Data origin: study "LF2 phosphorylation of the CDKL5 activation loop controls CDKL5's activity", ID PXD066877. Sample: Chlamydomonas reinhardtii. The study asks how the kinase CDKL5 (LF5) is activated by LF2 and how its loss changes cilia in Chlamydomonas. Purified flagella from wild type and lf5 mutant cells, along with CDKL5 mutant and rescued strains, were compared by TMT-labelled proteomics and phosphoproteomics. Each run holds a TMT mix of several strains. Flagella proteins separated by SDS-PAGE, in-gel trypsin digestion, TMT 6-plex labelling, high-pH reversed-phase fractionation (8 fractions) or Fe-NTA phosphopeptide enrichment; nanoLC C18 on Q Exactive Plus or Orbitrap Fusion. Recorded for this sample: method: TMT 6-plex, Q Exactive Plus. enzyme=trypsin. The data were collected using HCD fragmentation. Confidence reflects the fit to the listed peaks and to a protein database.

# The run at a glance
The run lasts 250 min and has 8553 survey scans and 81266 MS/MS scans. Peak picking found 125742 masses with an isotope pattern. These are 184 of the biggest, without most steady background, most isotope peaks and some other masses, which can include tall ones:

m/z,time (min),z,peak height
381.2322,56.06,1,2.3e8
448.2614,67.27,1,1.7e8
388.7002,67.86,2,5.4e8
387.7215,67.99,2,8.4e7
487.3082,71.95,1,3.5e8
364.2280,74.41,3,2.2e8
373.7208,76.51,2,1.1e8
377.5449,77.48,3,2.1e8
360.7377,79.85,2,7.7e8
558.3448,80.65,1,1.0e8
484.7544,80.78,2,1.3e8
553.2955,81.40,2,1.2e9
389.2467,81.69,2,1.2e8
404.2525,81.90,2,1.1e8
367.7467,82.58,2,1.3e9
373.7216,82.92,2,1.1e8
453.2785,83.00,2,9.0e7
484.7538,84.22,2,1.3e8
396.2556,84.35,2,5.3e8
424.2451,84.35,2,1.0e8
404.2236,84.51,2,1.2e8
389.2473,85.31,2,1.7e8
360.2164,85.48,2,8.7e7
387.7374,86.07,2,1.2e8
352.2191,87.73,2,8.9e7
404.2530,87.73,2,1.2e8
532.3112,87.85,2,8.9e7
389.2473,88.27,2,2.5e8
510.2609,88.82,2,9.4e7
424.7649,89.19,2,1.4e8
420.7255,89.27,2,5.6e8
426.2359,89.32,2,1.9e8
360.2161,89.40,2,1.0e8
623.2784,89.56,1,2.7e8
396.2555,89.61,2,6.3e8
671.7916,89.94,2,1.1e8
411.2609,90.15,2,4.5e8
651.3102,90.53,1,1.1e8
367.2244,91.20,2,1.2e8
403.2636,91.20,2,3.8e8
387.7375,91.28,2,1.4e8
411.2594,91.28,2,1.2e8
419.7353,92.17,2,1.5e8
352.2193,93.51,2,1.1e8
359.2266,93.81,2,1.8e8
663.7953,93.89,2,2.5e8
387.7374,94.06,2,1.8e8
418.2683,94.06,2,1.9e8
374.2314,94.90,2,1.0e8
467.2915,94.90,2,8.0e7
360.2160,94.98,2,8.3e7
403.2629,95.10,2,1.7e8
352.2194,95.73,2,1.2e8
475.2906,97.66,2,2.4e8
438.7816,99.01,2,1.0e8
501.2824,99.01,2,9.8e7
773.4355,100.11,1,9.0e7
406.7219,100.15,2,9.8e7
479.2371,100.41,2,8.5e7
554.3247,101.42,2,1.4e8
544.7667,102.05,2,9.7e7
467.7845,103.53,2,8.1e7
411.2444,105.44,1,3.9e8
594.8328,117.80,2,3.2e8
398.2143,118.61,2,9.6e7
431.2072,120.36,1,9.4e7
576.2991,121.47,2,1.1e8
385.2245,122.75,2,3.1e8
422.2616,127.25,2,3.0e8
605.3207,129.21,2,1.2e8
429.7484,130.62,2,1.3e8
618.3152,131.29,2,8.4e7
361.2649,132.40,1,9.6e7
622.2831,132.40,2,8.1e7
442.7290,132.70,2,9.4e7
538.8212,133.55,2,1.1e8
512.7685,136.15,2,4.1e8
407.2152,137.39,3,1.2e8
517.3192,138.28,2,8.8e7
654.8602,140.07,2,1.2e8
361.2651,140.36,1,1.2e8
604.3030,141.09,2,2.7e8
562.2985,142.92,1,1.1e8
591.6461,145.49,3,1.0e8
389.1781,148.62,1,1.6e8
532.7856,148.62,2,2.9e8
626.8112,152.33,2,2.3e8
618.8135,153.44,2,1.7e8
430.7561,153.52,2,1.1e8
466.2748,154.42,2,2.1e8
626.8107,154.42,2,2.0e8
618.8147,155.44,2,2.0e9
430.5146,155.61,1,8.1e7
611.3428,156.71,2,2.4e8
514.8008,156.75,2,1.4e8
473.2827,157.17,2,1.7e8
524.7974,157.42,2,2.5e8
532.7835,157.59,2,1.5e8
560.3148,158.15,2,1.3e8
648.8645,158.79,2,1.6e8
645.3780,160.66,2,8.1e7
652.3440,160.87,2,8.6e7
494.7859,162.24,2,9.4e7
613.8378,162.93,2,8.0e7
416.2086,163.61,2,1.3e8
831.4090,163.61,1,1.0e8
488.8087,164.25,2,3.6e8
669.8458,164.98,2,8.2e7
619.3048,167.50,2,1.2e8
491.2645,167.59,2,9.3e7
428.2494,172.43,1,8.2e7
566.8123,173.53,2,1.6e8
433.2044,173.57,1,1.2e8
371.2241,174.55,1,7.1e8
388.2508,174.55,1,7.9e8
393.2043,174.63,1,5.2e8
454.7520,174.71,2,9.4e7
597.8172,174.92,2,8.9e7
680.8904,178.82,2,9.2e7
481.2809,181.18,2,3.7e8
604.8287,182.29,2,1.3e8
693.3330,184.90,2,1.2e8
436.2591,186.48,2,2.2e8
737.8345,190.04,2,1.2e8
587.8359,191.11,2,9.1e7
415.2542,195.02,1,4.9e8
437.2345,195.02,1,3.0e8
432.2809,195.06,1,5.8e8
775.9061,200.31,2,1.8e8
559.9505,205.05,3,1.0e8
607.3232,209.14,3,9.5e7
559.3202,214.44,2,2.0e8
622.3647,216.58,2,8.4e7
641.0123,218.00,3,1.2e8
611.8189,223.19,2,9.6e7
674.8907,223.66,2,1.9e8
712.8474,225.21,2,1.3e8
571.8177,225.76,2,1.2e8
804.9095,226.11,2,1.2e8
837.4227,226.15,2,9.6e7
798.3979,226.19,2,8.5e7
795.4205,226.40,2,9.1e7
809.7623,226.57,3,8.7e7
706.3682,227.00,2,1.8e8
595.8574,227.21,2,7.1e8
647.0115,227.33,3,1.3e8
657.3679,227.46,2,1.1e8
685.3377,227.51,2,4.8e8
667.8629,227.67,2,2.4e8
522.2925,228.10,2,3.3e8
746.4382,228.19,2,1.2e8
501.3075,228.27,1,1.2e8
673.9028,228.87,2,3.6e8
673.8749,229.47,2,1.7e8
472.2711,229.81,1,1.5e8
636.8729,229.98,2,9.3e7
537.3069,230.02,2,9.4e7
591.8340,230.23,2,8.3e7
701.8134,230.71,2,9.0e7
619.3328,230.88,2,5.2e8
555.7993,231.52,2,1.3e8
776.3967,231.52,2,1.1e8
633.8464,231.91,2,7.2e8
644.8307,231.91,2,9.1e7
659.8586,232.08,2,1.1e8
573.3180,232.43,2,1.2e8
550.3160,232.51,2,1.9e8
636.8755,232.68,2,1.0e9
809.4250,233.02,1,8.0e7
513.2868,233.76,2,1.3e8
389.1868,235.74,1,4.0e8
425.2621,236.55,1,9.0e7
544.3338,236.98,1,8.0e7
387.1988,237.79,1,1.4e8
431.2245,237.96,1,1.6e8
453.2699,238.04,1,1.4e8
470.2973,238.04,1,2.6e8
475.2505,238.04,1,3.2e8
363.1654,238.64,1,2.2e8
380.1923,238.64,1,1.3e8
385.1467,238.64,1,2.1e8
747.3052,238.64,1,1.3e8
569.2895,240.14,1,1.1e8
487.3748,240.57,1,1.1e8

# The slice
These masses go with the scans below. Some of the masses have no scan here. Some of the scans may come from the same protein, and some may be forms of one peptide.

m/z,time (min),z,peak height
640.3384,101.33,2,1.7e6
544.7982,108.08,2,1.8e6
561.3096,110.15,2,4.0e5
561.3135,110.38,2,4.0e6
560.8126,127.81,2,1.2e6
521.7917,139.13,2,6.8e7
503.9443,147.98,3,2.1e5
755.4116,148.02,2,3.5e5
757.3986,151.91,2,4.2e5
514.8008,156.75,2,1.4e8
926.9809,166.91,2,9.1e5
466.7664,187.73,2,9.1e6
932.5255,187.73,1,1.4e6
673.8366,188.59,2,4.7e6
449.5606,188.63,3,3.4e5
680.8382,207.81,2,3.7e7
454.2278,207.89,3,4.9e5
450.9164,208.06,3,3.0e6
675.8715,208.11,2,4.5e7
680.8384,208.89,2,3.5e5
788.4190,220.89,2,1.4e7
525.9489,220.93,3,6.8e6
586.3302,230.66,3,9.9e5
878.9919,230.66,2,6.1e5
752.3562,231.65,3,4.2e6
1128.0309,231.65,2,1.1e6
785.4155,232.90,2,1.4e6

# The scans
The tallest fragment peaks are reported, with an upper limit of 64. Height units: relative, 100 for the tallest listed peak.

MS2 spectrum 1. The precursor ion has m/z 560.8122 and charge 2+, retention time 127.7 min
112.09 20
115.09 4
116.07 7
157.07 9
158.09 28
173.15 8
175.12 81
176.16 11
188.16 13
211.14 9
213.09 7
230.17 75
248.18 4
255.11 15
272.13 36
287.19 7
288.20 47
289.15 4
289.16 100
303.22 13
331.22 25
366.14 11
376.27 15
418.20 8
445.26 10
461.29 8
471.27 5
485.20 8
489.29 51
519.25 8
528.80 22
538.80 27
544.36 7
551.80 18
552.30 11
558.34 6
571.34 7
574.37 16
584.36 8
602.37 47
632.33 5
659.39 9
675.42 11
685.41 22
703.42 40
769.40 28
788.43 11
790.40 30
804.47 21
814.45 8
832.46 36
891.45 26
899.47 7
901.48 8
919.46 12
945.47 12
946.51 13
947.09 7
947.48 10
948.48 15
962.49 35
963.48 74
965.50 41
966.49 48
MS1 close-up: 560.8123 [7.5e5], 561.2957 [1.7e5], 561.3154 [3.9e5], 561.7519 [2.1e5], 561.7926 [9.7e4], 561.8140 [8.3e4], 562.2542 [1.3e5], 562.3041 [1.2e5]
Peak identities: 175.12 (y1) | 289.16 (y2) | 418.20 (y3) | 519.25 (y4) | 632.33 (y5) | 790.40 (y7) | 331.22 (b1) | 489.29 (b3) | 602.37 (b4) | 703.42 (b5) | 832.46 (b6) | 946.51 (b7) | 158.09 (y1-NH3) | 272.13 (y2-NH3) | 471.27 (b3-H2O) | 584.36 (b4-H2O) | 685.41 (b5-H2O) | 814.45 (b6-H2O) | 303.22 (a1) | 461.29 (a3) | 574.37 (a4) | 675.42 (a5) | 804.47 (a6) | 551.80 (p-H2O++) | 552.30 (p-NH3++) | 112.09 (immonium R-NH3) | 230.17 (whole tag)
Call: (tmt)-TGTLTENR (confidence 99%)

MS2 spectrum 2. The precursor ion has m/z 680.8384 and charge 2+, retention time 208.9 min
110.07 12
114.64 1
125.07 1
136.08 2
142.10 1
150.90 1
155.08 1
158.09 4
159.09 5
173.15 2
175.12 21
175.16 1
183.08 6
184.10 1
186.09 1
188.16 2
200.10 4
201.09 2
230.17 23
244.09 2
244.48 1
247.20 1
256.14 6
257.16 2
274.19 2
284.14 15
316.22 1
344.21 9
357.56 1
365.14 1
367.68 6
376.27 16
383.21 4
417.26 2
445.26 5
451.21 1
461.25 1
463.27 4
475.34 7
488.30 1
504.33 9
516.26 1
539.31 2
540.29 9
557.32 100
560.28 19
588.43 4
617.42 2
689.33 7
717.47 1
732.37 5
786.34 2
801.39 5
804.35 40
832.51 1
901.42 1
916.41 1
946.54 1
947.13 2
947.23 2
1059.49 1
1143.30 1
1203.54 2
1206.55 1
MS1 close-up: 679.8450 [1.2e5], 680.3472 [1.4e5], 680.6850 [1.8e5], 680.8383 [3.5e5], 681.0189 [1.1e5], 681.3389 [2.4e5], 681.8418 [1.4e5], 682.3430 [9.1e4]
Peak identities: 175.12 (y1) | 274.19 (y2) | 557.32 (y4) | 801.39 (y6) | 916.41 (y7) | 344.21 (b1) | 445.26 (b2) | 560.28 (b3) | 689.33 (b4) | 804.35 (b5) | 158.09 (y1-NH3) | 257.16 (y2-NH3) | 539.31 (y4-H2O) | 540.29 (y4-NH3) | 786.34 (b5-H2O) | 316.22 (a1) | 417.26 (a2) | 256.14 (int. PW-CO) | 284.14 (int. PW) | 383.21 (int. PWV) | 159.09 (immonium W) | 230.17 (whole tag)
Call: (tmt)-NTDEDPWVR (confidence 99%)

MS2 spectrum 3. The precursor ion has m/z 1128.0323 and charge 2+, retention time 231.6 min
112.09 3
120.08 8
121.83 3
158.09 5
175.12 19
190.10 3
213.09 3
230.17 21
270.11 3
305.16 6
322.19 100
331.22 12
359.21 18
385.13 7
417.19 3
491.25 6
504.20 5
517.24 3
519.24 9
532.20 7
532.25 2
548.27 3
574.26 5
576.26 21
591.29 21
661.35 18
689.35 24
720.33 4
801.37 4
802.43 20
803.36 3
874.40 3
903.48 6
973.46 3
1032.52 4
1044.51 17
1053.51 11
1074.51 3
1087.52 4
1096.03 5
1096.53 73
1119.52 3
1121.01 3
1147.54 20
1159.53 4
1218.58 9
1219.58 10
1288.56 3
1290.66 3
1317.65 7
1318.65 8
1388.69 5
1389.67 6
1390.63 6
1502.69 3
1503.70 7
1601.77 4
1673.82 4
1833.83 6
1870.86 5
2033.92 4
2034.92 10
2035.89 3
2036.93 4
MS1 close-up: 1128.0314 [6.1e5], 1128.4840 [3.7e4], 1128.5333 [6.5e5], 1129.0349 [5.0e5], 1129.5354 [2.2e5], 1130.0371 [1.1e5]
Peak identities: 175.12 (y1) | 322.19 (y2) | 591.29 (y5) | 720.33 (y6) | 359.21 (b1) | 519.24 (b2) | 576.26 (b3) | 689.35 (b4) | 802.43 (b5) | 903.48 (b6) | 1032.52 (b7) | 1147.54 (b8) | 1218.58 (b9) | 1317.65 (b10) | 1388.69 (b11) | 158.09 (y1-NH3) | 305.16 (y2-NH3) | 517.24 (y4-NH3) | 574.26 (y5-NH3) | 803.36 (y7-CH4SO) | 874.40 (y8-CH4SO) | 1044.51 (y10-CH4SO) | 1159.53 (y11-CH4SO) | 331.22 (a1) | 491.25 (a2) | 548.27 (a3) | 661.35 (a4) | 1096.03 (p-CH4SO++) | 213.09 (int. PD) | 270.11 (int. GPD) | 112.09 (immonium R-NH3) | 120.08 (immonium F) | 230.17 (whole tag) | 1219.58 (b9 isotope) | 1318.65 (b10 isotope)
Call: (tmt)-EC(cam)GILTEDAVAM(ox)EGPDFR (confidence 99%)

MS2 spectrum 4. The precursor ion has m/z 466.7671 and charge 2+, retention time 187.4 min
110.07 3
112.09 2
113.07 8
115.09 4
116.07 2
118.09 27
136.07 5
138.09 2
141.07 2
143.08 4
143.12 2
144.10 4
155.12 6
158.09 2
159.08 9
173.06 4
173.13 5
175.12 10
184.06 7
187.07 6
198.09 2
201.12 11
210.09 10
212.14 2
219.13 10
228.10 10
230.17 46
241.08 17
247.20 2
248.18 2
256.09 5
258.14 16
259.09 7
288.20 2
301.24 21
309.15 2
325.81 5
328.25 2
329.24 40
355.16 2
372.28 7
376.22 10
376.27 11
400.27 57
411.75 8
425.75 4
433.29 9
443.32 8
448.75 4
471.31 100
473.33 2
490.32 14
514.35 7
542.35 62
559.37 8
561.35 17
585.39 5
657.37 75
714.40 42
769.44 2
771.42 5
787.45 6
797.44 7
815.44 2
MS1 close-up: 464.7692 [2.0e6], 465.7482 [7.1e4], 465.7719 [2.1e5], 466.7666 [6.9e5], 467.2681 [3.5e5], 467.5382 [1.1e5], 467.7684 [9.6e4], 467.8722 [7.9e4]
Peak identities: 118.09 (y1) | 219.13 (y2) | 329.24 (b1) | 400.27 (b2) | 471.31 (b3) | 542.35 (b4) | 657.37 (b5) | 714.40 (b6) | 815.44 (b7) | 201.12 (y2-H2O) | 258.14 (y3-H2O) | 797.44 (b7-H2O) | 301.24 (a1) | 372.28 (a2) | 443.32 (a3) | 514.35 (a4) | 787.45 (a7) | 115.09 (int. AA-CO) | 141.07 (int. GT-H2O) | 143.08 (int. AA) | 159.08 (int. GT) | 173.06 (int. N(deam)G) | 187.07 (int. AN(deam)) | 230.17 (whole tag)
Call: (tmt)-VAAAN(deam)GTV (confidence 99%)

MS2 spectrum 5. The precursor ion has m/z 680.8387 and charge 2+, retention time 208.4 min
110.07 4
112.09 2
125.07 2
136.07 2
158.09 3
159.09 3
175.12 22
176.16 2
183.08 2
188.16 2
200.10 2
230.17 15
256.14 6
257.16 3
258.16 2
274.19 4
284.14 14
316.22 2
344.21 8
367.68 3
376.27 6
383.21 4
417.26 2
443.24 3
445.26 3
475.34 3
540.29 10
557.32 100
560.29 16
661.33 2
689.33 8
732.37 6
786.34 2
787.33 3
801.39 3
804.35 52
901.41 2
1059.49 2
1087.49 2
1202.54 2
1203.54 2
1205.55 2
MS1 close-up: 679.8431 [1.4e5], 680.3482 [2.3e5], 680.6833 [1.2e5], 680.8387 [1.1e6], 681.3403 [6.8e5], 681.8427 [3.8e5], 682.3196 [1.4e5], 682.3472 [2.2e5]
Same precursor as scan 2. The peaks in common include that scan's b2, b3, b4, b5, y1, y2, y4 and y6.
Peak identities: 175.12 (y1) | 274.19 (y2) | 557.32 (y4) | 801.39 (y6) | 344.21 (b1) | 445.26 (b2) | 560.29 (b3) | 689.33 (b4) | 804.35 (b5) | 901.41 (b6) | 1087.49 (b7) | 158.09 (y1-NH3) | 257.16 (y2-NH3) | 443.24 (y3-NH3) | 540.29 (y4-NH3) | 786.34 (b5-H2O) | 787.33 (b5-NH3) | 316.22 (a1) | 417.26 (a2) | 661.33 (a4) | 1059.49 (a7) | 256.14 (int. PW-CO) | 284.14 (int. PW) | 383.21 (int. PWV) | 112.09 (immonium R-NH3) | 159.09 (immonium W) | 230.17 (whole tag)
Call: (tmt)-NTDEDPWVR (confidence 99%)

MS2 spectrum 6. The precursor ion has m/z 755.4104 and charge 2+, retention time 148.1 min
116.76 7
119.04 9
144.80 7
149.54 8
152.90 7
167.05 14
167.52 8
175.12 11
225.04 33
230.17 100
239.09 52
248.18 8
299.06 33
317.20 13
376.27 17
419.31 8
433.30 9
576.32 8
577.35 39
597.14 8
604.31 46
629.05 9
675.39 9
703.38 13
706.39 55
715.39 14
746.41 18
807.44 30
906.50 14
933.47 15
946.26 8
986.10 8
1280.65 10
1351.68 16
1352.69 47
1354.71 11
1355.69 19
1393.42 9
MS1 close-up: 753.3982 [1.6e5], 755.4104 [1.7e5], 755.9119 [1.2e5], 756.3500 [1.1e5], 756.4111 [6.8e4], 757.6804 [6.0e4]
Peak identities: 376.27 (y1) | 433.30 (y2) | 577.35 (y4) | 706.39 (y5) | 807.44 (y6) | 906.50 (y7) | 317.20 (b1) | 604.31 (b4) | 703.38 (b5) | 933.47 (b7) | 576.32 (a4) | 675.39 (a5) | 746.41 (p-H2O++) | 230.17 (whole tag)
Call: (tmt)-SGTQ(deam)VTEGSGK(tmt) (confidence 95%)

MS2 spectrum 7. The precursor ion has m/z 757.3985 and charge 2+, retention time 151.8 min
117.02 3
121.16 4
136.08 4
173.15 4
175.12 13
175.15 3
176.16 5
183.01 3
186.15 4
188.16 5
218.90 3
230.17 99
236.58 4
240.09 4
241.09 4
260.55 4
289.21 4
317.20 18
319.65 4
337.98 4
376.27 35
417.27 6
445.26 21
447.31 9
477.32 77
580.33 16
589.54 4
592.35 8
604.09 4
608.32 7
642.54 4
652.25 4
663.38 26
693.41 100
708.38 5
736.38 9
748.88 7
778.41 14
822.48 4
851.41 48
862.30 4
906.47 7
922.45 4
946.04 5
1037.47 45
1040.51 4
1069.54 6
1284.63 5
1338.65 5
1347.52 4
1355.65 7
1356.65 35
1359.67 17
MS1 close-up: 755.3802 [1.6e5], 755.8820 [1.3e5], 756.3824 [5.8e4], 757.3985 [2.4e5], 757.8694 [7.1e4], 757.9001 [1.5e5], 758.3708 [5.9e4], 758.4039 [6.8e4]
Peak identities: 376.27 (y1) | 477.32 (y2) | 592.35 (y3) | 663.38 (y4) | 778.41 (y5) | 906.47 (y6) | 1069.54 (y7) | 317.20 (b1) | 445.26 (b2) | 608.32 (b3) | 736.38 (b4) | 851.41 (b5) | 922.45 (b6) | 1037.47 (b7) | 289.21 (a1) | 417.27 (a2) | 580.33 (a3) | 708.38 (a4) | 748.88 (p-NH3++) | 136.08 (immonium Y) | 230.17 (whole tag)
Call: (tmt)-SQYQDADTK(tmt) (confidence 99%)

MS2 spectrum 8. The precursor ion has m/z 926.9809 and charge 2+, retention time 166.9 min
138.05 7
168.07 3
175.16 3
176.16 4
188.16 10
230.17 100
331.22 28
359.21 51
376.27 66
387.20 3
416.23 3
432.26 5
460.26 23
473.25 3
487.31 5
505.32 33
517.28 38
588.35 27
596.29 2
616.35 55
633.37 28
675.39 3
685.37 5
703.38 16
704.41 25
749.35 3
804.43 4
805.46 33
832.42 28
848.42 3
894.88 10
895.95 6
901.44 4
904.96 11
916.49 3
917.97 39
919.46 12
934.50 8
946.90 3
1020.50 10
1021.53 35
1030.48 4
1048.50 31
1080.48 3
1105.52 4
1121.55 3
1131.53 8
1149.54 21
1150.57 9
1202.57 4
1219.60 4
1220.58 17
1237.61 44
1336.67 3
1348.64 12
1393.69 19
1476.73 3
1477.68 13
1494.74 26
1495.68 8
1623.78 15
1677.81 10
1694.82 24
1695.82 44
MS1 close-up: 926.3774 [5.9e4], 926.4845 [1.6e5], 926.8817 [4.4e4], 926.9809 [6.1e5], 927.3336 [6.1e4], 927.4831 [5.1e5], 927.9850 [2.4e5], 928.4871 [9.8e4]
Peak identities: 376.27 (y1) | 505.32 (y2) | 633.37 (y3) | 704.41 (y4) | 805.46 (y5) | 934.50 (y6) | 1021.53 (y7) | 1150.57 (y8) | 1237.61 (y9) | 1336.67 (y10) | 1393.69 (y11) | 1494.74 (y12) | 359.21 (b1) | 460.26 (b2) | 517.28 (b3) | 616.35 (b4) | 703.38 (b5) | 832.42 (b6) | 919.46 (b7) | 1048.50 (b8) | 1149.54 (b9) | 1220.58 (b10) | 1348.64 (b11) | 1477.68 (b12) | 487.31 (y2-H2O) | 916.49 (y6-H2O) | 1219.60 (y9-H2O) | 1476.73 (y12-H2O) | 685.37 (b5-H2O) | 901.44 (b7-H2O) | 1030.48 (b8-H2O) | 1131.53 (b9-H2O) | 1202.57 (b10-H2O) | 331.22 (a1) | 432.26 (a2) | 588.35 (a4) | 675.39 (a5) | 804.43 (a6) | 1020.50 (a8) | 1121.55 (a9) | 917.97 (p-H2O++) | 230.17 (whole tag)
Call: (tmt)-ETGVSESETAQEK(tmt) (confidence 99%)

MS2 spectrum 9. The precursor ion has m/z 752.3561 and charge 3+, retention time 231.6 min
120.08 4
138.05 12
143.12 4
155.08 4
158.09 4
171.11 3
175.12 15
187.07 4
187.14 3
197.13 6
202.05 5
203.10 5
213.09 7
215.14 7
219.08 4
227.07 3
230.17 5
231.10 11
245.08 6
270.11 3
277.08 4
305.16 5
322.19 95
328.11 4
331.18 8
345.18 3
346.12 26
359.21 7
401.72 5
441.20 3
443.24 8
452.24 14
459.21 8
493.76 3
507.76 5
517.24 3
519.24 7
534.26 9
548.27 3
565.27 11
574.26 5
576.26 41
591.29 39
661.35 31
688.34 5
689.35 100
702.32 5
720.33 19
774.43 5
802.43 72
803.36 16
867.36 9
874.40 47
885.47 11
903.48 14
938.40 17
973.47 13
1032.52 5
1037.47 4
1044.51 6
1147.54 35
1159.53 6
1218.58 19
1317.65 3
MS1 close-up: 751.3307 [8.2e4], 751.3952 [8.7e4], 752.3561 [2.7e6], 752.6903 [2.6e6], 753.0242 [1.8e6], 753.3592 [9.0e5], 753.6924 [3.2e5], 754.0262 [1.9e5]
Same neutral mass as scan 3, at another charge and at about the same time. Recurring here: scan 3's b7, b8, b9, b10, y1, y2, y5 and y6.
Peak identities: 175.12 (y1) | 322.19 (y2) | 534.26 (y4) | 591.29 (y5) | 720.33 (y6) | 867.36 (y7) | 938.40 (y8) | 1037.47 (y9) | 359.21 (b1) | 519.24 (b2) | 576.26 (b3) | 689.35 (b4) | 802.43 (b5) | 903.48 (b6) | 1032.52 (b7) | 1147.54 (b8) | 1218.58 (b9) | 1317.65 (b10) | 158.09 (y1-NH3) | 305.16 (y2-NH3) | 517.24 (y4-NH3) | 574.26 (y5-NH3) | 702.32 (y6-H2O) | 803.36 (y7-CH4SO) | 874.40 (y8-CH4SO) | 973.47 (y9-CH4SO) | 1044.51 (y10-CH4SO) | 1159.53 (y11-CH4SO) | 885.47 (b6-H2O) | 548.27 (a3) | 661.35 (a4) | 774.43 (a5) | 143.12 (int. GI-CO) | 155.08 (int. GP) | 171.11 (int. GI) | 187.07 (int. DA) | 187.14 (int. LT-CO) | 197.13 (int. LT-H2O) | 203.10 (int. TE-CO) | 213.09 (int. PD) | 215.14 (int. LT) | 219.08 (int. AM(ox)) | 227.07 (int. ED-H2O) | 231.10 (int. TE) | 245.08 (int. ED) | 270.11 (int. GPD) | 277.08 (int. M(ox)E) | 328.11 (int. TED-H2O) | 346.12 (int. TED) | 459.21 (int. LTED) | 120.08 (immonium F) | 230.17 (whole tag)
Call: (tmt)-EC(cam)GILTEDAVAM(ox)EGPDFR (confidence 99%)

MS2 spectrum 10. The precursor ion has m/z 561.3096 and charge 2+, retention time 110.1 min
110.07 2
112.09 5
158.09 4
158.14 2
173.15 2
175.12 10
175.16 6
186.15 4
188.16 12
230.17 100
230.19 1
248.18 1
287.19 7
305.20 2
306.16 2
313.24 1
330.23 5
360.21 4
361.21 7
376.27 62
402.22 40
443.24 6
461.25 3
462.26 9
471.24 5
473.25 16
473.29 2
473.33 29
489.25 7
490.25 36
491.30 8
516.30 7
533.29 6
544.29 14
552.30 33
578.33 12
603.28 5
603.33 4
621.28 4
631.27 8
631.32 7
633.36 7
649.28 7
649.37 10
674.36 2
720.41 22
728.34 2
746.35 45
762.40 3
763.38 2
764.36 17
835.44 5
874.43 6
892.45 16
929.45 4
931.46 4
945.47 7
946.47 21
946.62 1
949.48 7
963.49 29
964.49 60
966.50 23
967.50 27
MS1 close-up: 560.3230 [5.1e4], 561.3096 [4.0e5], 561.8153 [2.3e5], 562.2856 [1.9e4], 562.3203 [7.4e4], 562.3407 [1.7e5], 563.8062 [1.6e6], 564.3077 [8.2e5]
Peak identities: 376.27 (y1) | 491.30 (y2) | 578.33 (y3) | 649.37 (y4) | 720.41 (y5) | 835.44 (y6) | 287.19 (b1) | 402.22 (b2) | 473.25 (b3) | 544.29 (b4) | 631.32 (b5) | 746.35 (b6) | 473.29 (y2-H2O) | 728.34 (b6-H2O) | 516.30 (a4) | 603.33 (a5) | 230.17 (whole tag)
Call: (tmt)-GDAASDK(tmt) (confidence 90%)

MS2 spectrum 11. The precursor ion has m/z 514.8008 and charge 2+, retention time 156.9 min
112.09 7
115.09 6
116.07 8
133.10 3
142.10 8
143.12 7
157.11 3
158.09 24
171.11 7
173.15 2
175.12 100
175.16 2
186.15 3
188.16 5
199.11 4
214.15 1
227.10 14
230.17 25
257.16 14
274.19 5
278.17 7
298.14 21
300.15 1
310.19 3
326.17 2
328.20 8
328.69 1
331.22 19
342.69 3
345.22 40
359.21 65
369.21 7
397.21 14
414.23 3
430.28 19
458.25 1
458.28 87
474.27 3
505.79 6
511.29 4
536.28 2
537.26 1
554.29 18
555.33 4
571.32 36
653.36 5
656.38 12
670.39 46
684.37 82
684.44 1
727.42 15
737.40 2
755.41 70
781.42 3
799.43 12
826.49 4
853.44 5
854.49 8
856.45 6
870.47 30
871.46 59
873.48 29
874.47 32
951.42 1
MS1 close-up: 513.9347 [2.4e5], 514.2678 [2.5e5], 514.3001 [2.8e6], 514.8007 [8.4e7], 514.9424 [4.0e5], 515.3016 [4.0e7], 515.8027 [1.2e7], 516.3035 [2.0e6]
Peak identities: 175.12 (y1) | 274.19 (y2) | 345.22 (y3) | 474.27 (y4) | 571.32 (y5) | 670.39 (y6) | 359.21 (b1) | 458.28 (b2) | 555.33 (b3) | 684.37 (b4) | 755.41 (b5) | 157.11 (y1-H2O) | 158.09 (y1-NH3) | 257.16 (y2-NH3) | 328.20 (y3-NH3) | 554.29 (y5-NH3) | 653.36 (y6-NH3) | 737.40 (b5-H2O) | 331.22 (a1) | 430.28 (a2) | 656.38 (a4) | 727.42 (a5) | 505.79 (p-H2O++) | 143.12 (int. AV-CO) | 171.11 (int. AV) | 199.11 (int. PE-CO) | 227.10 (int. PE) | 298.14 (int. PEA) | 300.15 (int. EAV) | 326.17 (int. VPE) | 397.21 (int. VPEA) | 112.09 (immonium R-NH3) | 230.17 (whole tag)
Call: (tmt)-EVPEAVR (confidence 99%)

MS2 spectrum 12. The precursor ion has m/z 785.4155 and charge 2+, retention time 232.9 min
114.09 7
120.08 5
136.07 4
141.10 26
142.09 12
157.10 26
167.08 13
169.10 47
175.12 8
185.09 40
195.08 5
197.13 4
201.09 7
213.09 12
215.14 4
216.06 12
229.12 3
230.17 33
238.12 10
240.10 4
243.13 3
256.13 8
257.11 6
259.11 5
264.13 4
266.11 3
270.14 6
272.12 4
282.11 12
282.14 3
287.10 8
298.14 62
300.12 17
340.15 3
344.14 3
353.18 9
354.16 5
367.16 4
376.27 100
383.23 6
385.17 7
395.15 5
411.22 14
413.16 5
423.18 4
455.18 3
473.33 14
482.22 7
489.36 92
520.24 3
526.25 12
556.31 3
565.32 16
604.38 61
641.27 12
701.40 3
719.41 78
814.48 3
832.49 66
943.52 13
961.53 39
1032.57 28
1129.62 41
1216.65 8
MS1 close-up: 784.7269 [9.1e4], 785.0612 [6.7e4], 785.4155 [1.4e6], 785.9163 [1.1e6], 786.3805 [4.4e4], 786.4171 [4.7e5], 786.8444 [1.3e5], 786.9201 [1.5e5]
Peak identities: 376.27 (y1) | 489.36 (y2) | 604.38 (y3) | 719.41 (y4) | 832.49 (y5) | 961.53 (y6) | 1032.57 (y7) | 1129.62 (y8) | 565.32 (y8++) | 1216.65 (y9) | 142.09 (b1) | 257.11 (b2) | 354.16 (b3) | 701.40 (y4-H2O) | 814.48 (y5-H2O) | 943.52 (y6-H2O) | 556.31 (y8-H2O++) | 423.18 (b4-H2O) | 520.24 (b5-H2O) | 114.09 (a1) | 229.12 (a2) | 141.10 (int. PA-CO) | 157.10 (int. PS-CO) | 167.08 (int. PS-H2O) | 169.10 (int. PA) | 185.09 (int. PS) | 201.09 (int. AE) | 213.09 (int. DP) | 215.14 (int. EL-CO) | 238.12 (int. SPA-H2O) | 243.13 (int. EL) | 256.13 (int. SPA) | 264.13 (int. PSP-H2O) | 282.11 (int. DPS-H2O) | 282.14 (int. PSP) | 298.14 (int. PAE) | 300.12 (int. DPS) | 344.14 (int. LDD) | 353.18 (int. PSPA) | 385.17 (int. SPAE) | 411.22 (int. PAEL) | 482.22 (int. PSPAE) | 526.25 (int. PAELD) | 641.27 (int. PAELDD) | 230.17 (whole tag)
Call: (ac)-VDPSPAELDDIK(tmt) (confidence 99%)

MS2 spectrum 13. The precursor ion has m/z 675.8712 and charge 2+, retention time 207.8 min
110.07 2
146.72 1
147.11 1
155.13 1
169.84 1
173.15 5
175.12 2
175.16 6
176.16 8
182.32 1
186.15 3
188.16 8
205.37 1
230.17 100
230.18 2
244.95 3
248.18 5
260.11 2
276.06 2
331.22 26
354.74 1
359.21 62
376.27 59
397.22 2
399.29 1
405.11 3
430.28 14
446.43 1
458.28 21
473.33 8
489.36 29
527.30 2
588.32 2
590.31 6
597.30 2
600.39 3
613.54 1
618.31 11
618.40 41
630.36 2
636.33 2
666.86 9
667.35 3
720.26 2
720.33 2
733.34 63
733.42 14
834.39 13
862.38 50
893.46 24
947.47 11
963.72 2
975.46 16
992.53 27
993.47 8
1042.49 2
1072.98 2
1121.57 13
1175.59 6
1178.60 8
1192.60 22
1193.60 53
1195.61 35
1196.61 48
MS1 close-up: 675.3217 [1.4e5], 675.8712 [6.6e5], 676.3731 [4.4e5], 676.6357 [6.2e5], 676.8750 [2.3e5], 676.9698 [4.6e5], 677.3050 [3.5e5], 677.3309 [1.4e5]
Peak identities: 376.27 (y1) | 489.36 (y2) | 618.40 (y3) | 733.42 (y4) | 893.46 (y5) | 992.53 (y6) | 359.21 (b1) | 458.28 (b2) | 618.31 (b3) | 733.34 (b4) | 862.38 (b5) | 975.46 (b6) | 600.39 (y3-H2O) | 331.22 (a1) | 430.28 (a2) | 590.31 (a3) | 834.39 (a5) | 947.47 (a6) | 666.86 (p-H2O++) | 667.35 (p-NH3++) | 260.11 (int. VC(cam)) | 276.06 (int. C(cam)D) | 405.11 (int. C(cam)DE) | 230.17 (whole tag)
Call: (tmt)-EVC(cam)DELK(tmt) (confidence 99%)

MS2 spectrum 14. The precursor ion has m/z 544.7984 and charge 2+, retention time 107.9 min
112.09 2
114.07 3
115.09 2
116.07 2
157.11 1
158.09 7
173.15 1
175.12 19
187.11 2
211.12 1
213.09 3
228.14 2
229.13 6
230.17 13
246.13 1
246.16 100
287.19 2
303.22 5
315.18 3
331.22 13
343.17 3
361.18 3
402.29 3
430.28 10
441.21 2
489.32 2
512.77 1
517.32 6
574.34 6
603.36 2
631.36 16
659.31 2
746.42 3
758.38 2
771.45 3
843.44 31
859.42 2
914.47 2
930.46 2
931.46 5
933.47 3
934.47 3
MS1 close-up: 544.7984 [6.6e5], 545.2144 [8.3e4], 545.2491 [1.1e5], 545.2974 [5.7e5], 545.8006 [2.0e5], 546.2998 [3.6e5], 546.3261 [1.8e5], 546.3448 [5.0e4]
Peak identities: 175.12 (y1) | 246.16 (y2) | 361.18 (y3) | 659.31 (y7) | 758.38 (y8) | 331.22 (b1) | 430.28 (b2) | 517.32 (b3) | 574.34 (b4) | 631.36 (b5) | 843.44 (b7) | 914.47 (b8) | 157.11 (y1-H2O) | 158.09 (y1-NH3) | 228.14 (y2-H2O) | 229.13 (y2-NH3) | 343.17 (y3-H2O) | 441.21 (y4-NH3) | 303.22 (a1) | 402.29 (a2) | 489.32 (a3) | 603.36 (a5) | 187.11 (int. VS) | 213.09 (int. PN(deam)) | 112.09 (immonium R-NH3) | 230.17 (whole tag)
Call: (tmt)-TVSGGPN(deam)AR (confidence 99%)

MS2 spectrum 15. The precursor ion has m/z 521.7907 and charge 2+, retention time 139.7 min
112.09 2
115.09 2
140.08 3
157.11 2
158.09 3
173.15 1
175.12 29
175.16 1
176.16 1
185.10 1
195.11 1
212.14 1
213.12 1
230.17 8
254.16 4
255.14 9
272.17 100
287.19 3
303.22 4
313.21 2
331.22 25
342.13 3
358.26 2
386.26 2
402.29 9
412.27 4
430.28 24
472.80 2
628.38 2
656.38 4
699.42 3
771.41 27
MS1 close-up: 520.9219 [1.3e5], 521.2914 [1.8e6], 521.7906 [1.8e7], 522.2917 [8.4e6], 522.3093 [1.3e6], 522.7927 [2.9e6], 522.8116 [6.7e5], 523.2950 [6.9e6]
Peak identities: 175.12 (y1) | 272.17 (y2) | 331.22 (b1) | 430.28 (b2) | 656.38 (b4) | 771.41 (b5) | 157.11 (y1-H2O) | 158.09 (y1-NH3) | 254.16 (y2-H2O) | 255.14 (y2-NH3) | 412.27 (b2-H2O) | 303.22 (a1) | 402.29 (a2) | 628.38 (a4) | 342.13 (int. PED) | 112.09 (immonium R-NH3) | 230.17 (whole tag)
Call: (tmt)-TVPEDPR (confidence 99%)

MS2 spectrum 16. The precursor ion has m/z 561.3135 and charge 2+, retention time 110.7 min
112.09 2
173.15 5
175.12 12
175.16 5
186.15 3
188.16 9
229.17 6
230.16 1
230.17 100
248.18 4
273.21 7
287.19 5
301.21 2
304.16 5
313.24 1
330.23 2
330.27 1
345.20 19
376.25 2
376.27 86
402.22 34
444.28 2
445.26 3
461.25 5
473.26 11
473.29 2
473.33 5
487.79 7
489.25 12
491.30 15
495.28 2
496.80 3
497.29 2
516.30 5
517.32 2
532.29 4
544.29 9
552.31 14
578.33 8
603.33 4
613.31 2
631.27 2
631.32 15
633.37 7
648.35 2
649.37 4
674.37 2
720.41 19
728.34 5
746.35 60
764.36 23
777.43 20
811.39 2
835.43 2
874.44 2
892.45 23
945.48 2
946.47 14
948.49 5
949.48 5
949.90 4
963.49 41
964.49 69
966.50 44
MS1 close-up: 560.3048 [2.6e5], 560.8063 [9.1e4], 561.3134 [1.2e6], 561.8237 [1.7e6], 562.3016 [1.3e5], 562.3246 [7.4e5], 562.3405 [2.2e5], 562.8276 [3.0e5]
The same precursor as scan 10. Shared peaks include scan 10's b5, b6, y1, y2, y3, y4, y5 and y6.
Peak identities: 376.27 (y1) | 491.30 (y2) | 578.33 (y3) | 649.37 (y4) | 720.41 (y5) | 835.43 (y6) | 287.19 (b1) | 402.22 (b2) | 473.26 (b3) | 544.29 (b4) | 631.32 (b5) | 746.35 (b6) | 473.29 (y2-H2O) | 613.31 (b5-H2O) | 728.34 (b6-H2O) | 445.26 (a3) | 516.30 (a4) | 603.33 (a5) | 552.31 (p-H2O++) | 230.17 (whole tag)
Call: (tmt)-GDAASDK(tmt) (confidence 99%)

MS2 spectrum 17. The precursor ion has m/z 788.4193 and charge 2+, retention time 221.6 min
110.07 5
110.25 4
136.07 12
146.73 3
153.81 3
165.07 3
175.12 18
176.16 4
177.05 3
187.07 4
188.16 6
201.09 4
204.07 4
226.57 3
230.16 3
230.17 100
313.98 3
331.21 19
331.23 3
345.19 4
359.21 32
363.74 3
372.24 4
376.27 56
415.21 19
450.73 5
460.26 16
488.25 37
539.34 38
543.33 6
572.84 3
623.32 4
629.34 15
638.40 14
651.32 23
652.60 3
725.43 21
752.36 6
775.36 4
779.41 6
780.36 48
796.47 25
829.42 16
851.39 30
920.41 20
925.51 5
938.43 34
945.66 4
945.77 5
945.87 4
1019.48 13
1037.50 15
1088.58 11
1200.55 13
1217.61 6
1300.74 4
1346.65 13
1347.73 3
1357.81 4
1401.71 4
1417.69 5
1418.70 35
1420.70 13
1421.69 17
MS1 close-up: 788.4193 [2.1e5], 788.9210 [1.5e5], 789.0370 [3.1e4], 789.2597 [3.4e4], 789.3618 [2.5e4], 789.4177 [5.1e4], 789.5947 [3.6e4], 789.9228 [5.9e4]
Peak identities: 376.27 (y1) | 539.34 (y2) | 638.40 (y3) | 725.43 (y4) | 796.47 (y5) | 925.51 (y6) | 1088.58 (y7) | 1217.61 (y8) | 359.21 (b1) | 488.25 (b2) | 651.32 (b3) | 780.36 (b4) | 851.39 (b5) | 938.43 (b6) | 1037.50 (b7) | 1200.55 (b8) | 920.41 (b6-H2O) | 1019.48 (b7-H2O) | 331.21 (a1) | 460.26 (a2) | 623.32 (a3) | 752.36 (a4) | 779.41 (p-H2O++) | 201.09 (int. EA) | 136.07 (immonium Y) | 230.17 (whole tag)
Call: (tmt)-EEYEASVYK(tmt) (confidence 99%)

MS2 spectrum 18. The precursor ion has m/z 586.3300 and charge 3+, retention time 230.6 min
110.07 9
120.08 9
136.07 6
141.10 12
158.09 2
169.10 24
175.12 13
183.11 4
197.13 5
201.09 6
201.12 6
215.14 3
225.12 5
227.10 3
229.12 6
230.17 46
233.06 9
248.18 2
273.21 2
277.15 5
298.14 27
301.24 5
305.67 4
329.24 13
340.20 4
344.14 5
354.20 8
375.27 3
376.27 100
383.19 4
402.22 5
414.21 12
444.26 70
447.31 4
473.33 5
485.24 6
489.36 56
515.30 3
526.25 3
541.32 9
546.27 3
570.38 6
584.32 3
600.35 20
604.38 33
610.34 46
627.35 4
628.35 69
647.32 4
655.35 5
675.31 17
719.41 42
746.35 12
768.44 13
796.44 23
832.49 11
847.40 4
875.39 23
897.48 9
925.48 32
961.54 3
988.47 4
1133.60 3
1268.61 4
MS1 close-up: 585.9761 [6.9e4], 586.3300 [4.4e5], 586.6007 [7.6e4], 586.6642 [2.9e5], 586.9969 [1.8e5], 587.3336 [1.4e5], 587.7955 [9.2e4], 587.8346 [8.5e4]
Relative to scan 12, this peptide measures about 187.15 Da heavier. Shared peaks include scan 12's y1, y2, y3, y4, y5 and y6. Shifted by that mass: that scan's b1 to 329.24, b2 to 444.26, b3 to 541.32.
Peak identities: 376.27 (y1) | 489.36 (y2) | 604.38 (y3) | 719.41 (y4) | 832.49 (y5) | 961.54 (y6) | 329.24 (b1) | 444.26 (b2) | 541.32 (b3) | 628.35 (b4) | 796.44 (b6) | 925.48 (b7) | 1268.61 (b10) | 610.34 (b4-H2O) | 301.24 (a1) | 600.35 (a4) | 768.44 (a6) | 897.48 (a7) | 141.10 (int. PA-CO) | 169.10 (int. PA) | 201.09 (int. AE) | 201.12 (int. LD-CO) | 229.12 (int. LD) | 298.14 (int. PAE) | 344.14 (int. LDD) | 526.25 (int. PAELD) | 230.17 (whole tag)
Call: (tmt)-VDPSPAELDDIK(tmt) (confidence 99%)

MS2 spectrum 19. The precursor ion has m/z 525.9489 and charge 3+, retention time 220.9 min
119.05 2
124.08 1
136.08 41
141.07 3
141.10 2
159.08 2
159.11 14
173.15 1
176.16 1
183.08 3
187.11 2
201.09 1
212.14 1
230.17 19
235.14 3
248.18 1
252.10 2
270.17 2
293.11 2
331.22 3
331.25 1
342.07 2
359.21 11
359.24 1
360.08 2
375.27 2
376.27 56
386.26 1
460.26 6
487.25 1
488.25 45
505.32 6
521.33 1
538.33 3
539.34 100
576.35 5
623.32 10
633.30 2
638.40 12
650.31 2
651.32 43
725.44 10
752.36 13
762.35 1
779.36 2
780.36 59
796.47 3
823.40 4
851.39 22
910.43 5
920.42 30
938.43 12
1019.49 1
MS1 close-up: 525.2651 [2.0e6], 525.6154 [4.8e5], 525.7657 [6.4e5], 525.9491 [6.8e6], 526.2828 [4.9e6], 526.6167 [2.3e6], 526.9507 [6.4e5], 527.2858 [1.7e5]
Same neutral mass as scan 17, in a different charge state. The peaks in common include that scan's b4, b5, b6, y1, y2, y3, y4 and y5.
Peak identities: 376.27 (y1) | 539.34 (y2) | 270.17 (y2++) | 638.40 (y3) | 725.44 (y4) | 796.47 (y5) | 359.21 (b1) | 488.25 (b2) | 651.32 (b3) | 780.36 (b4) | 851.39 (b5) | 938.43 (b6) | 359.24 (y1-NH3) | 521.33 (y2-H2O) | 633.30 (b3-H2O) | 762.35 (b4-H2O) | 920.42 (b6-H2O) | 1019.49 (b7-H2O) | 331.22 (a1) | 460.26 (a2) | 623.32 (a3) | 752.36 (a4) | 823.40 (a5) | 910.43 (a6) | 141.07 (int. AS-H2O) | 159.08 (int. AS) | 159.11 (int. SV-CO) | 183.08 (int. EA-H2O) | 187.11 (int. SV) | 201.09 (int. EA) | 293.11 (int. EY) | 136.08 (immonium Y) | 230.17 (whole tag)
Call: (tmt)-EEYEASVYK(tmt) (confidence 99%)

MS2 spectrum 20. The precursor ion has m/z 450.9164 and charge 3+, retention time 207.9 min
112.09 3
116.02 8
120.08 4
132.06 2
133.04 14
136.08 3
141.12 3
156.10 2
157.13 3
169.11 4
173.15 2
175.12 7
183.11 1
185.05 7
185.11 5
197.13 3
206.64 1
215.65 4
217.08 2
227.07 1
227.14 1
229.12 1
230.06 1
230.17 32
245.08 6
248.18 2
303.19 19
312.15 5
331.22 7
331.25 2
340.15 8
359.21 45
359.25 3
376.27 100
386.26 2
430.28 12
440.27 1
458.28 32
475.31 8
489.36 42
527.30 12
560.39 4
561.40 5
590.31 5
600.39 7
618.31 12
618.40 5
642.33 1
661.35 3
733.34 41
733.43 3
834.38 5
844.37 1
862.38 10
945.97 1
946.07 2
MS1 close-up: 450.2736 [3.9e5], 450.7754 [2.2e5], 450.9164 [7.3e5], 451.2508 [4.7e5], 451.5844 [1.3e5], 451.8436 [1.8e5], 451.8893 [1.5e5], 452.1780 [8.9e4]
Same neutral mass as scan 13, at another charge and at about the same time. Shared peaks include scan 13's b2, b3, b4, b5, y1, y2, y3 and y4.
Peak identities: 376.27 (y1) | 489.36 (y2) | 618.40 (y3) | 733.43 (y4) | 359.21 (b1) | 458.28 (b2) | 618.31 (b3) | 733.34 (b4) | 862.38 (b5) | 359.25 (y1-NH3) | 600.39 (y3-H2O) | 440.27 (b2-H2O) | 844.37 (b5-H2O) | 331.22 (a1) | 430.28 (a2) | 590.31 (a3) | 834.38 (a5) | 217.08 (int. DE-CO) | 227.07 (int. DE-H2O) | 245.08 (int. DE) | 133.04 (immonium C(cam)) | 230.17 (whole tag)
Call: (tmt)-EVC(cam)DELK(tmt) (confidence 99%)

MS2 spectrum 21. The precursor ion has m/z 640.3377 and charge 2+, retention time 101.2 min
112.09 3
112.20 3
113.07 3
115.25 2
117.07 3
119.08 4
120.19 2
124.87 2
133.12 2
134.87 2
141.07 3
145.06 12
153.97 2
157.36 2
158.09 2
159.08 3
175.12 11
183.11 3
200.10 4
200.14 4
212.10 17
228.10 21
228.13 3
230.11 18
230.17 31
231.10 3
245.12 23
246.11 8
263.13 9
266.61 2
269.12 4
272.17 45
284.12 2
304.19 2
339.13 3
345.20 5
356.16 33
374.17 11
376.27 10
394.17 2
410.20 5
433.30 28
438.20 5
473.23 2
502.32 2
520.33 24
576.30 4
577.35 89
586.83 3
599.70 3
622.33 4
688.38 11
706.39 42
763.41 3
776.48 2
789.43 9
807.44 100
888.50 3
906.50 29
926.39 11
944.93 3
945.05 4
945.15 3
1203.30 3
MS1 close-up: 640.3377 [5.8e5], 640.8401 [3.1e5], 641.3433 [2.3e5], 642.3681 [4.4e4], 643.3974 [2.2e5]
Relative to scan 6, this peptide measures about 230.15 Da lighter. The peaks in common include that scan's y1, y2, y4, y5, y6 and y7. Shifted by that mass: scan 6's b4 to 374.17, b5 to 473.23.
Peak identities: 376.27 (y1) | 433.30 (y2) | 520.33 (y3) | 577.35 (y4) | 706.39 (y5) | 807.44 (y6) | 906.50 (y7) | 145.06 (b2) | 246.11 (b3) | 374.17 (b4) | 473.23 (b5) | 502.32 (y3-H2O) | 688.38 (y5-H2O) | 789.43 (y6-H2O) | 888.50 (y7-H2O) | 228.10 (b3-H2O) | 356.16 (b4-H2O) | 117.07 (a2) | 141.07 (int. GT-H2O) | 159.08 (int. GT) | 200.14 (int. QV-CO) | 212.10 (int. TQ-H2O) | 228.13 (int. QV) | 230.11 (int. TQ) | 231.10 (int. TE) | 230.17 (whole tag)
Call: SGTQVTEGSGK(tmt) (confidence 99%)

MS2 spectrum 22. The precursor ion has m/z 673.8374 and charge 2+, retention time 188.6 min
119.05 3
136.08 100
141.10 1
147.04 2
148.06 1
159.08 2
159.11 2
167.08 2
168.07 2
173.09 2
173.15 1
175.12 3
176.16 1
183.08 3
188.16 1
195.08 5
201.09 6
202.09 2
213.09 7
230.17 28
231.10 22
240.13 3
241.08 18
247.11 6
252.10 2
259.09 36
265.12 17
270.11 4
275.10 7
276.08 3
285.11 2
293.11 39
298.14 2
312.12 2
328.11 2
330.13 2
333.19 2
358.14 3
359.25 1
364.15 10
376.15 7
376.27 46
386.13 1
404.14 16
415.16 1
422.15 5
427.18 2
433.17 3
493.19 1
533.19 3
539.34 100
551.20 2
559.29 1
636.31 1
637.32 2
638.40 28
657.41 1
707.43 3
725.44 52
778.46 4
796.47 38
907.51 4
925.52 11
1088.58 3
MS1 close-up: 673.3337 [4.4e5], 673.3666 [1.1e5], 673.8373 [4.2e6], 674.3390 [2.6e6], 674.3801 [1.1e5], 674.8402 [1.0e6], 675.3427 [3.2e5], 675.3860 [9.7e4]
Against scan 17, the neutral mass is about 229.16 Da lighter. Shared peaks include that scan's y1, y2, y3, y4, y5, y6 and y7. Shifted by that mass: scan 17's b2 to 259.09, b3 to 422.15, b4 to 551.20.
Peak identities: 376.27 (y1) | 539.34 (y2) | 638.40 (y3) | 725.44 (y4) | 796.47 (y5) | 925.52 (y6) | 1088.58 (y7) | 259.09 (b2) | 422.15 (b3) | 551.20 (b4) | 359.25 (y1-NH3) | 707.43 (y4-H2O) | 778.46 (y5-H2O) | 907.51 (y6-H2O) | 241.08 (b2-H2O) | 404.14 (b3-H2O) | 533.19 (b4-H2O) | 231.10 (a2) | 159.08 (int. AS) | 173.09 (int. EA-CO) | 183.08 (int. EA-H2O) | 201.09 (int. EA) | 265.12 (int. EY-CO) | 275.10 (int. EY-H2O) | 293.11 (int. EY) | 364.15 (int. YEA) | 493.19 (int. EYEA) | 136.08 (immonium Y) | 230.17 (whole tag)
Call: EEYEASVYK(tmt) (confidence 99%)

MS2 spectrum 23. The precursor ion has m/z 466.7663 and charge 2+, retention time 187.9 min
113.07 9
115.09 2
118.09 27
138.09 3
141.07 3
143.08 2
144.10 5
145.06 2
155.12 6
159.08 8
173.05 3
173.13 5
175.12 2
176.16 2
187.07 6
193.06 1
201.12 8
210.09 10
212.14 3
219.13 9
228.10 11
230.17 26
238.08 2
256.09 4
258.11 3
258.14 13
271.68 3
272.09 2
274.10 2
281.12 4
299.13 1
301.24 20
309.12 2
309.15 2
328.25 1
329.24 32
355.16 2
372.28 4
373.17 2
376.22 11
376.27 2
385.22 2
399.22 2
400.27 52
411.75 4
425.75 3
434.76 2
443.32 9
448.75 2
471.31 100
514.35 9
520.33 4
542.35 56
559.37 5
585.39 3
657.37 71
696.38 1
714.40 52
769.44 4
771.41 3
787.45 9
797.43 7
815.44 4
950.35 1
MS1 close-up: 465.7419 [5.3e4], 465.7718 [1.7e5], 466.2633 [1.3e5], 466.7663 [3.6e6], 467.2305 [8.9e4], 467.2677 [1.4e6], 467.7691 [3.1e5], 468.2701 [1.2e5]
Same precursor as scan 4. Shared peaks include that scan's b2, b3, b4, b5, b6, b7, y1 and y2.
Peak identities: 118.09 (y1) | 219.13 (y2) | 329.24 (b1) | 400.27 (b2) | 471.31 (b3) | 542.35 (b4) | 657.37 (b5) | 714.40 (b6) | 815.44 (b7) | 201.12 (y2-H2O) | 258.14 (y3-H2O) | 373.17 (y4-H2O) | 696.38 (b6-H2O) | 797.43 (b7-H2O) | 301.24 (a1) | 372.28 (a2) | 443.32 (a3) | 514.35 (a4) | 787.45 (a7) | 115.09 (int. AA-CO) | 141.07 (int. GT-H2O) | 143.08 (int. AA) | 145.06 (int. N(deam)G-CO) | 159.08 (int. GT) | 173.05 (int. N(deam)G) | 187.07 (int. AN(deam)) | 256.09 (int. N(deam)GT-H2O) | 258.11 (int. AAN(deam)) | 274.10 (int. N(deam)GT) | 230.17 (whole tag)
Call: (tmt)-VAAAN(deam)GTV (confidence 99%)

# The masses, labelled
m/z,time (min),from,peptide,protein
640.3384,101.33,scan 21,SGTQVTEGSGK(tmt),Calcium-transporting ATPase (A0A2K3D2Z5)
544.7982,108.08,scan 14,(tmt)-TVSGGPN(deam)AR,Calcium-transporting ATPase (A0A2K3D2Z5)
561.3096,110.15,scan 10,(tmt)-GDAASDK(tmt),EndoU domain-containing protein (A8IUR4)
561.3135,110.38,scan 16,(tmt)-GDAASDK(tmt),EndoU domain-containing protein (A8IUR4)
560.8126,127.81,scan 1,(tmt)-TGTLTENR,Calcium-transporting ATPase (A0A2K3D2Z5)
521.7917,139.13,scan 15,(tmt)-TVPEDPR,Calcium-transporting ATPase (A0A2K3D2Z5)
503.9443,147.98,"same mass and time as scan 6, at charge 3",(tmt)-SGTQ(deam)VTEGSGK(tmt),Calcium-transporting ATPase (A0A2K3D2Z5)
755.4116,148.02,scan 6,(tmt)-SGTQ(deam)VTEGSGK(tmt),Calcium-transporting ATPase (A0A2K3D2Z5)
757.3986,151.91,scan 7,(tmt)-SQYQDADTK(tmt),Calcium-transporting ATPase (A0A2K3D2Z5)
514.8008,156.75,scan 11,(tmt)-EVPEAVR,Calcium-transporting ATPase (A0A2K3D2Z5)
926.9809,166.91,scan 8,(tmt)-ETGVSESETAQEK(tmt),EndoU domain-containing protein (A8IUR4)
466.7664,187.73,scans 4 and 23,(tmt)-VAAAN(deam)GTV,Calcium-transporting ATPase (A0A2K3D2Z5)
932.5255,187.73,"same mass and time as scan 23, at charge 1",(tmt)-VAAAN(deam)GTV,Calcium-transporting ATPase (A0A2K3D2Z5)
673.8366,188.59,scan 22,EEYEASVYK(tmt),Calcium-transporting ATPase (A0A2K3D2Z5)
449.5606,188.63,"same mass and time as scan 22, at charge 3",EEYEASVYK(tmt),Calcium-transporting ATPase (A0A2K3D2Z5)
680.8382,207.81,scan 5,(tmt)-NTDEDPWVR,Calcium-transporting ATPase (A0A2K3D2Z5)
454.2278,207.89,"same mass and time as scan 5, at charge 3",(tmt)-NTDEDPWVR,Calcium-transporting ATPase (A0A2K3D2Z5)
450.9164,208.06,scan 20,(tmt)-EVC(cam)DELK(tmt),Calcium-transporting ATPase (A0A2K3D2Z5)
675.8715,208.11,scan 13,(tmt)-EVC(cam)DELK(tmt),Calcium-transporting ATPase (A0A2K3D2Z5)
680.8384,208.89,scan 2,(tmt)-NTDEDPWVR,Calcium-transporting ATPase (A0A2K3D2Z5)
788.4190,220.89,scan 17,(tmt)-EEYEASVYK(tmt),Calcium-transporting ATPase (A0A2K3D2Z5)
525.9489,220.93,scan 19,(tmt)-EEYEASVYK(tmt),Calcium-transporting ATPase (A0A2K3D2Z5)
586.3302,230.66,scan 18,(tmt)-VDPSPAELDDIK(tmt),EndoU domain-containing protein (A8IUR4)
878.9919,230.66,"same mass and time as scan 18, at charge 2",(tmt)-VDPSPAELDDIK(tmt),EndoU domain-containing protein (A8IUR4)
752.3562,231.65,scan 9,(tmt)-EC(cam)GILTEDAVAM(ox)EGPDFR,Calcium-transporting ATPase (A0A2K3D2Z5)
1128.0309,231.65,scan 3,(tmt)-EC(cam)GILTEDAVAM(ox)EGPDFR,Calcium-transporting ATPase (A0A2K3D2Z5)
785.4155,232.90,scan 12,(ac)-VDPSPAELDDIK(tmt),EndoU domain-containing protein (A8IUR4)

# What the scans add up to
- Scans 1, 2, 3, 4, 5, 6, 7, 9, 11, 13, 14, 15, 17, 19, 20, 21, 22 and 23: 11 peptides of Calcium-transporting ATPase (CHLRE_12g505350v5, A0A2K3D2Z5). These scans cover residues 225-244, 381-388, 413-419, 464-472, 587-593, 619-636, 913-919, 942-950, 1103-1111 and 1120-1127 of its 1127 residues.
- Scans 8, 10, 12, 16 and 18: 3 peptides of EndoU domain-containing protein (CHLRE_14g631900v5, A8IUR4). These scans cover residues 2-13, 47-53 and 81-93 of its 292 residues.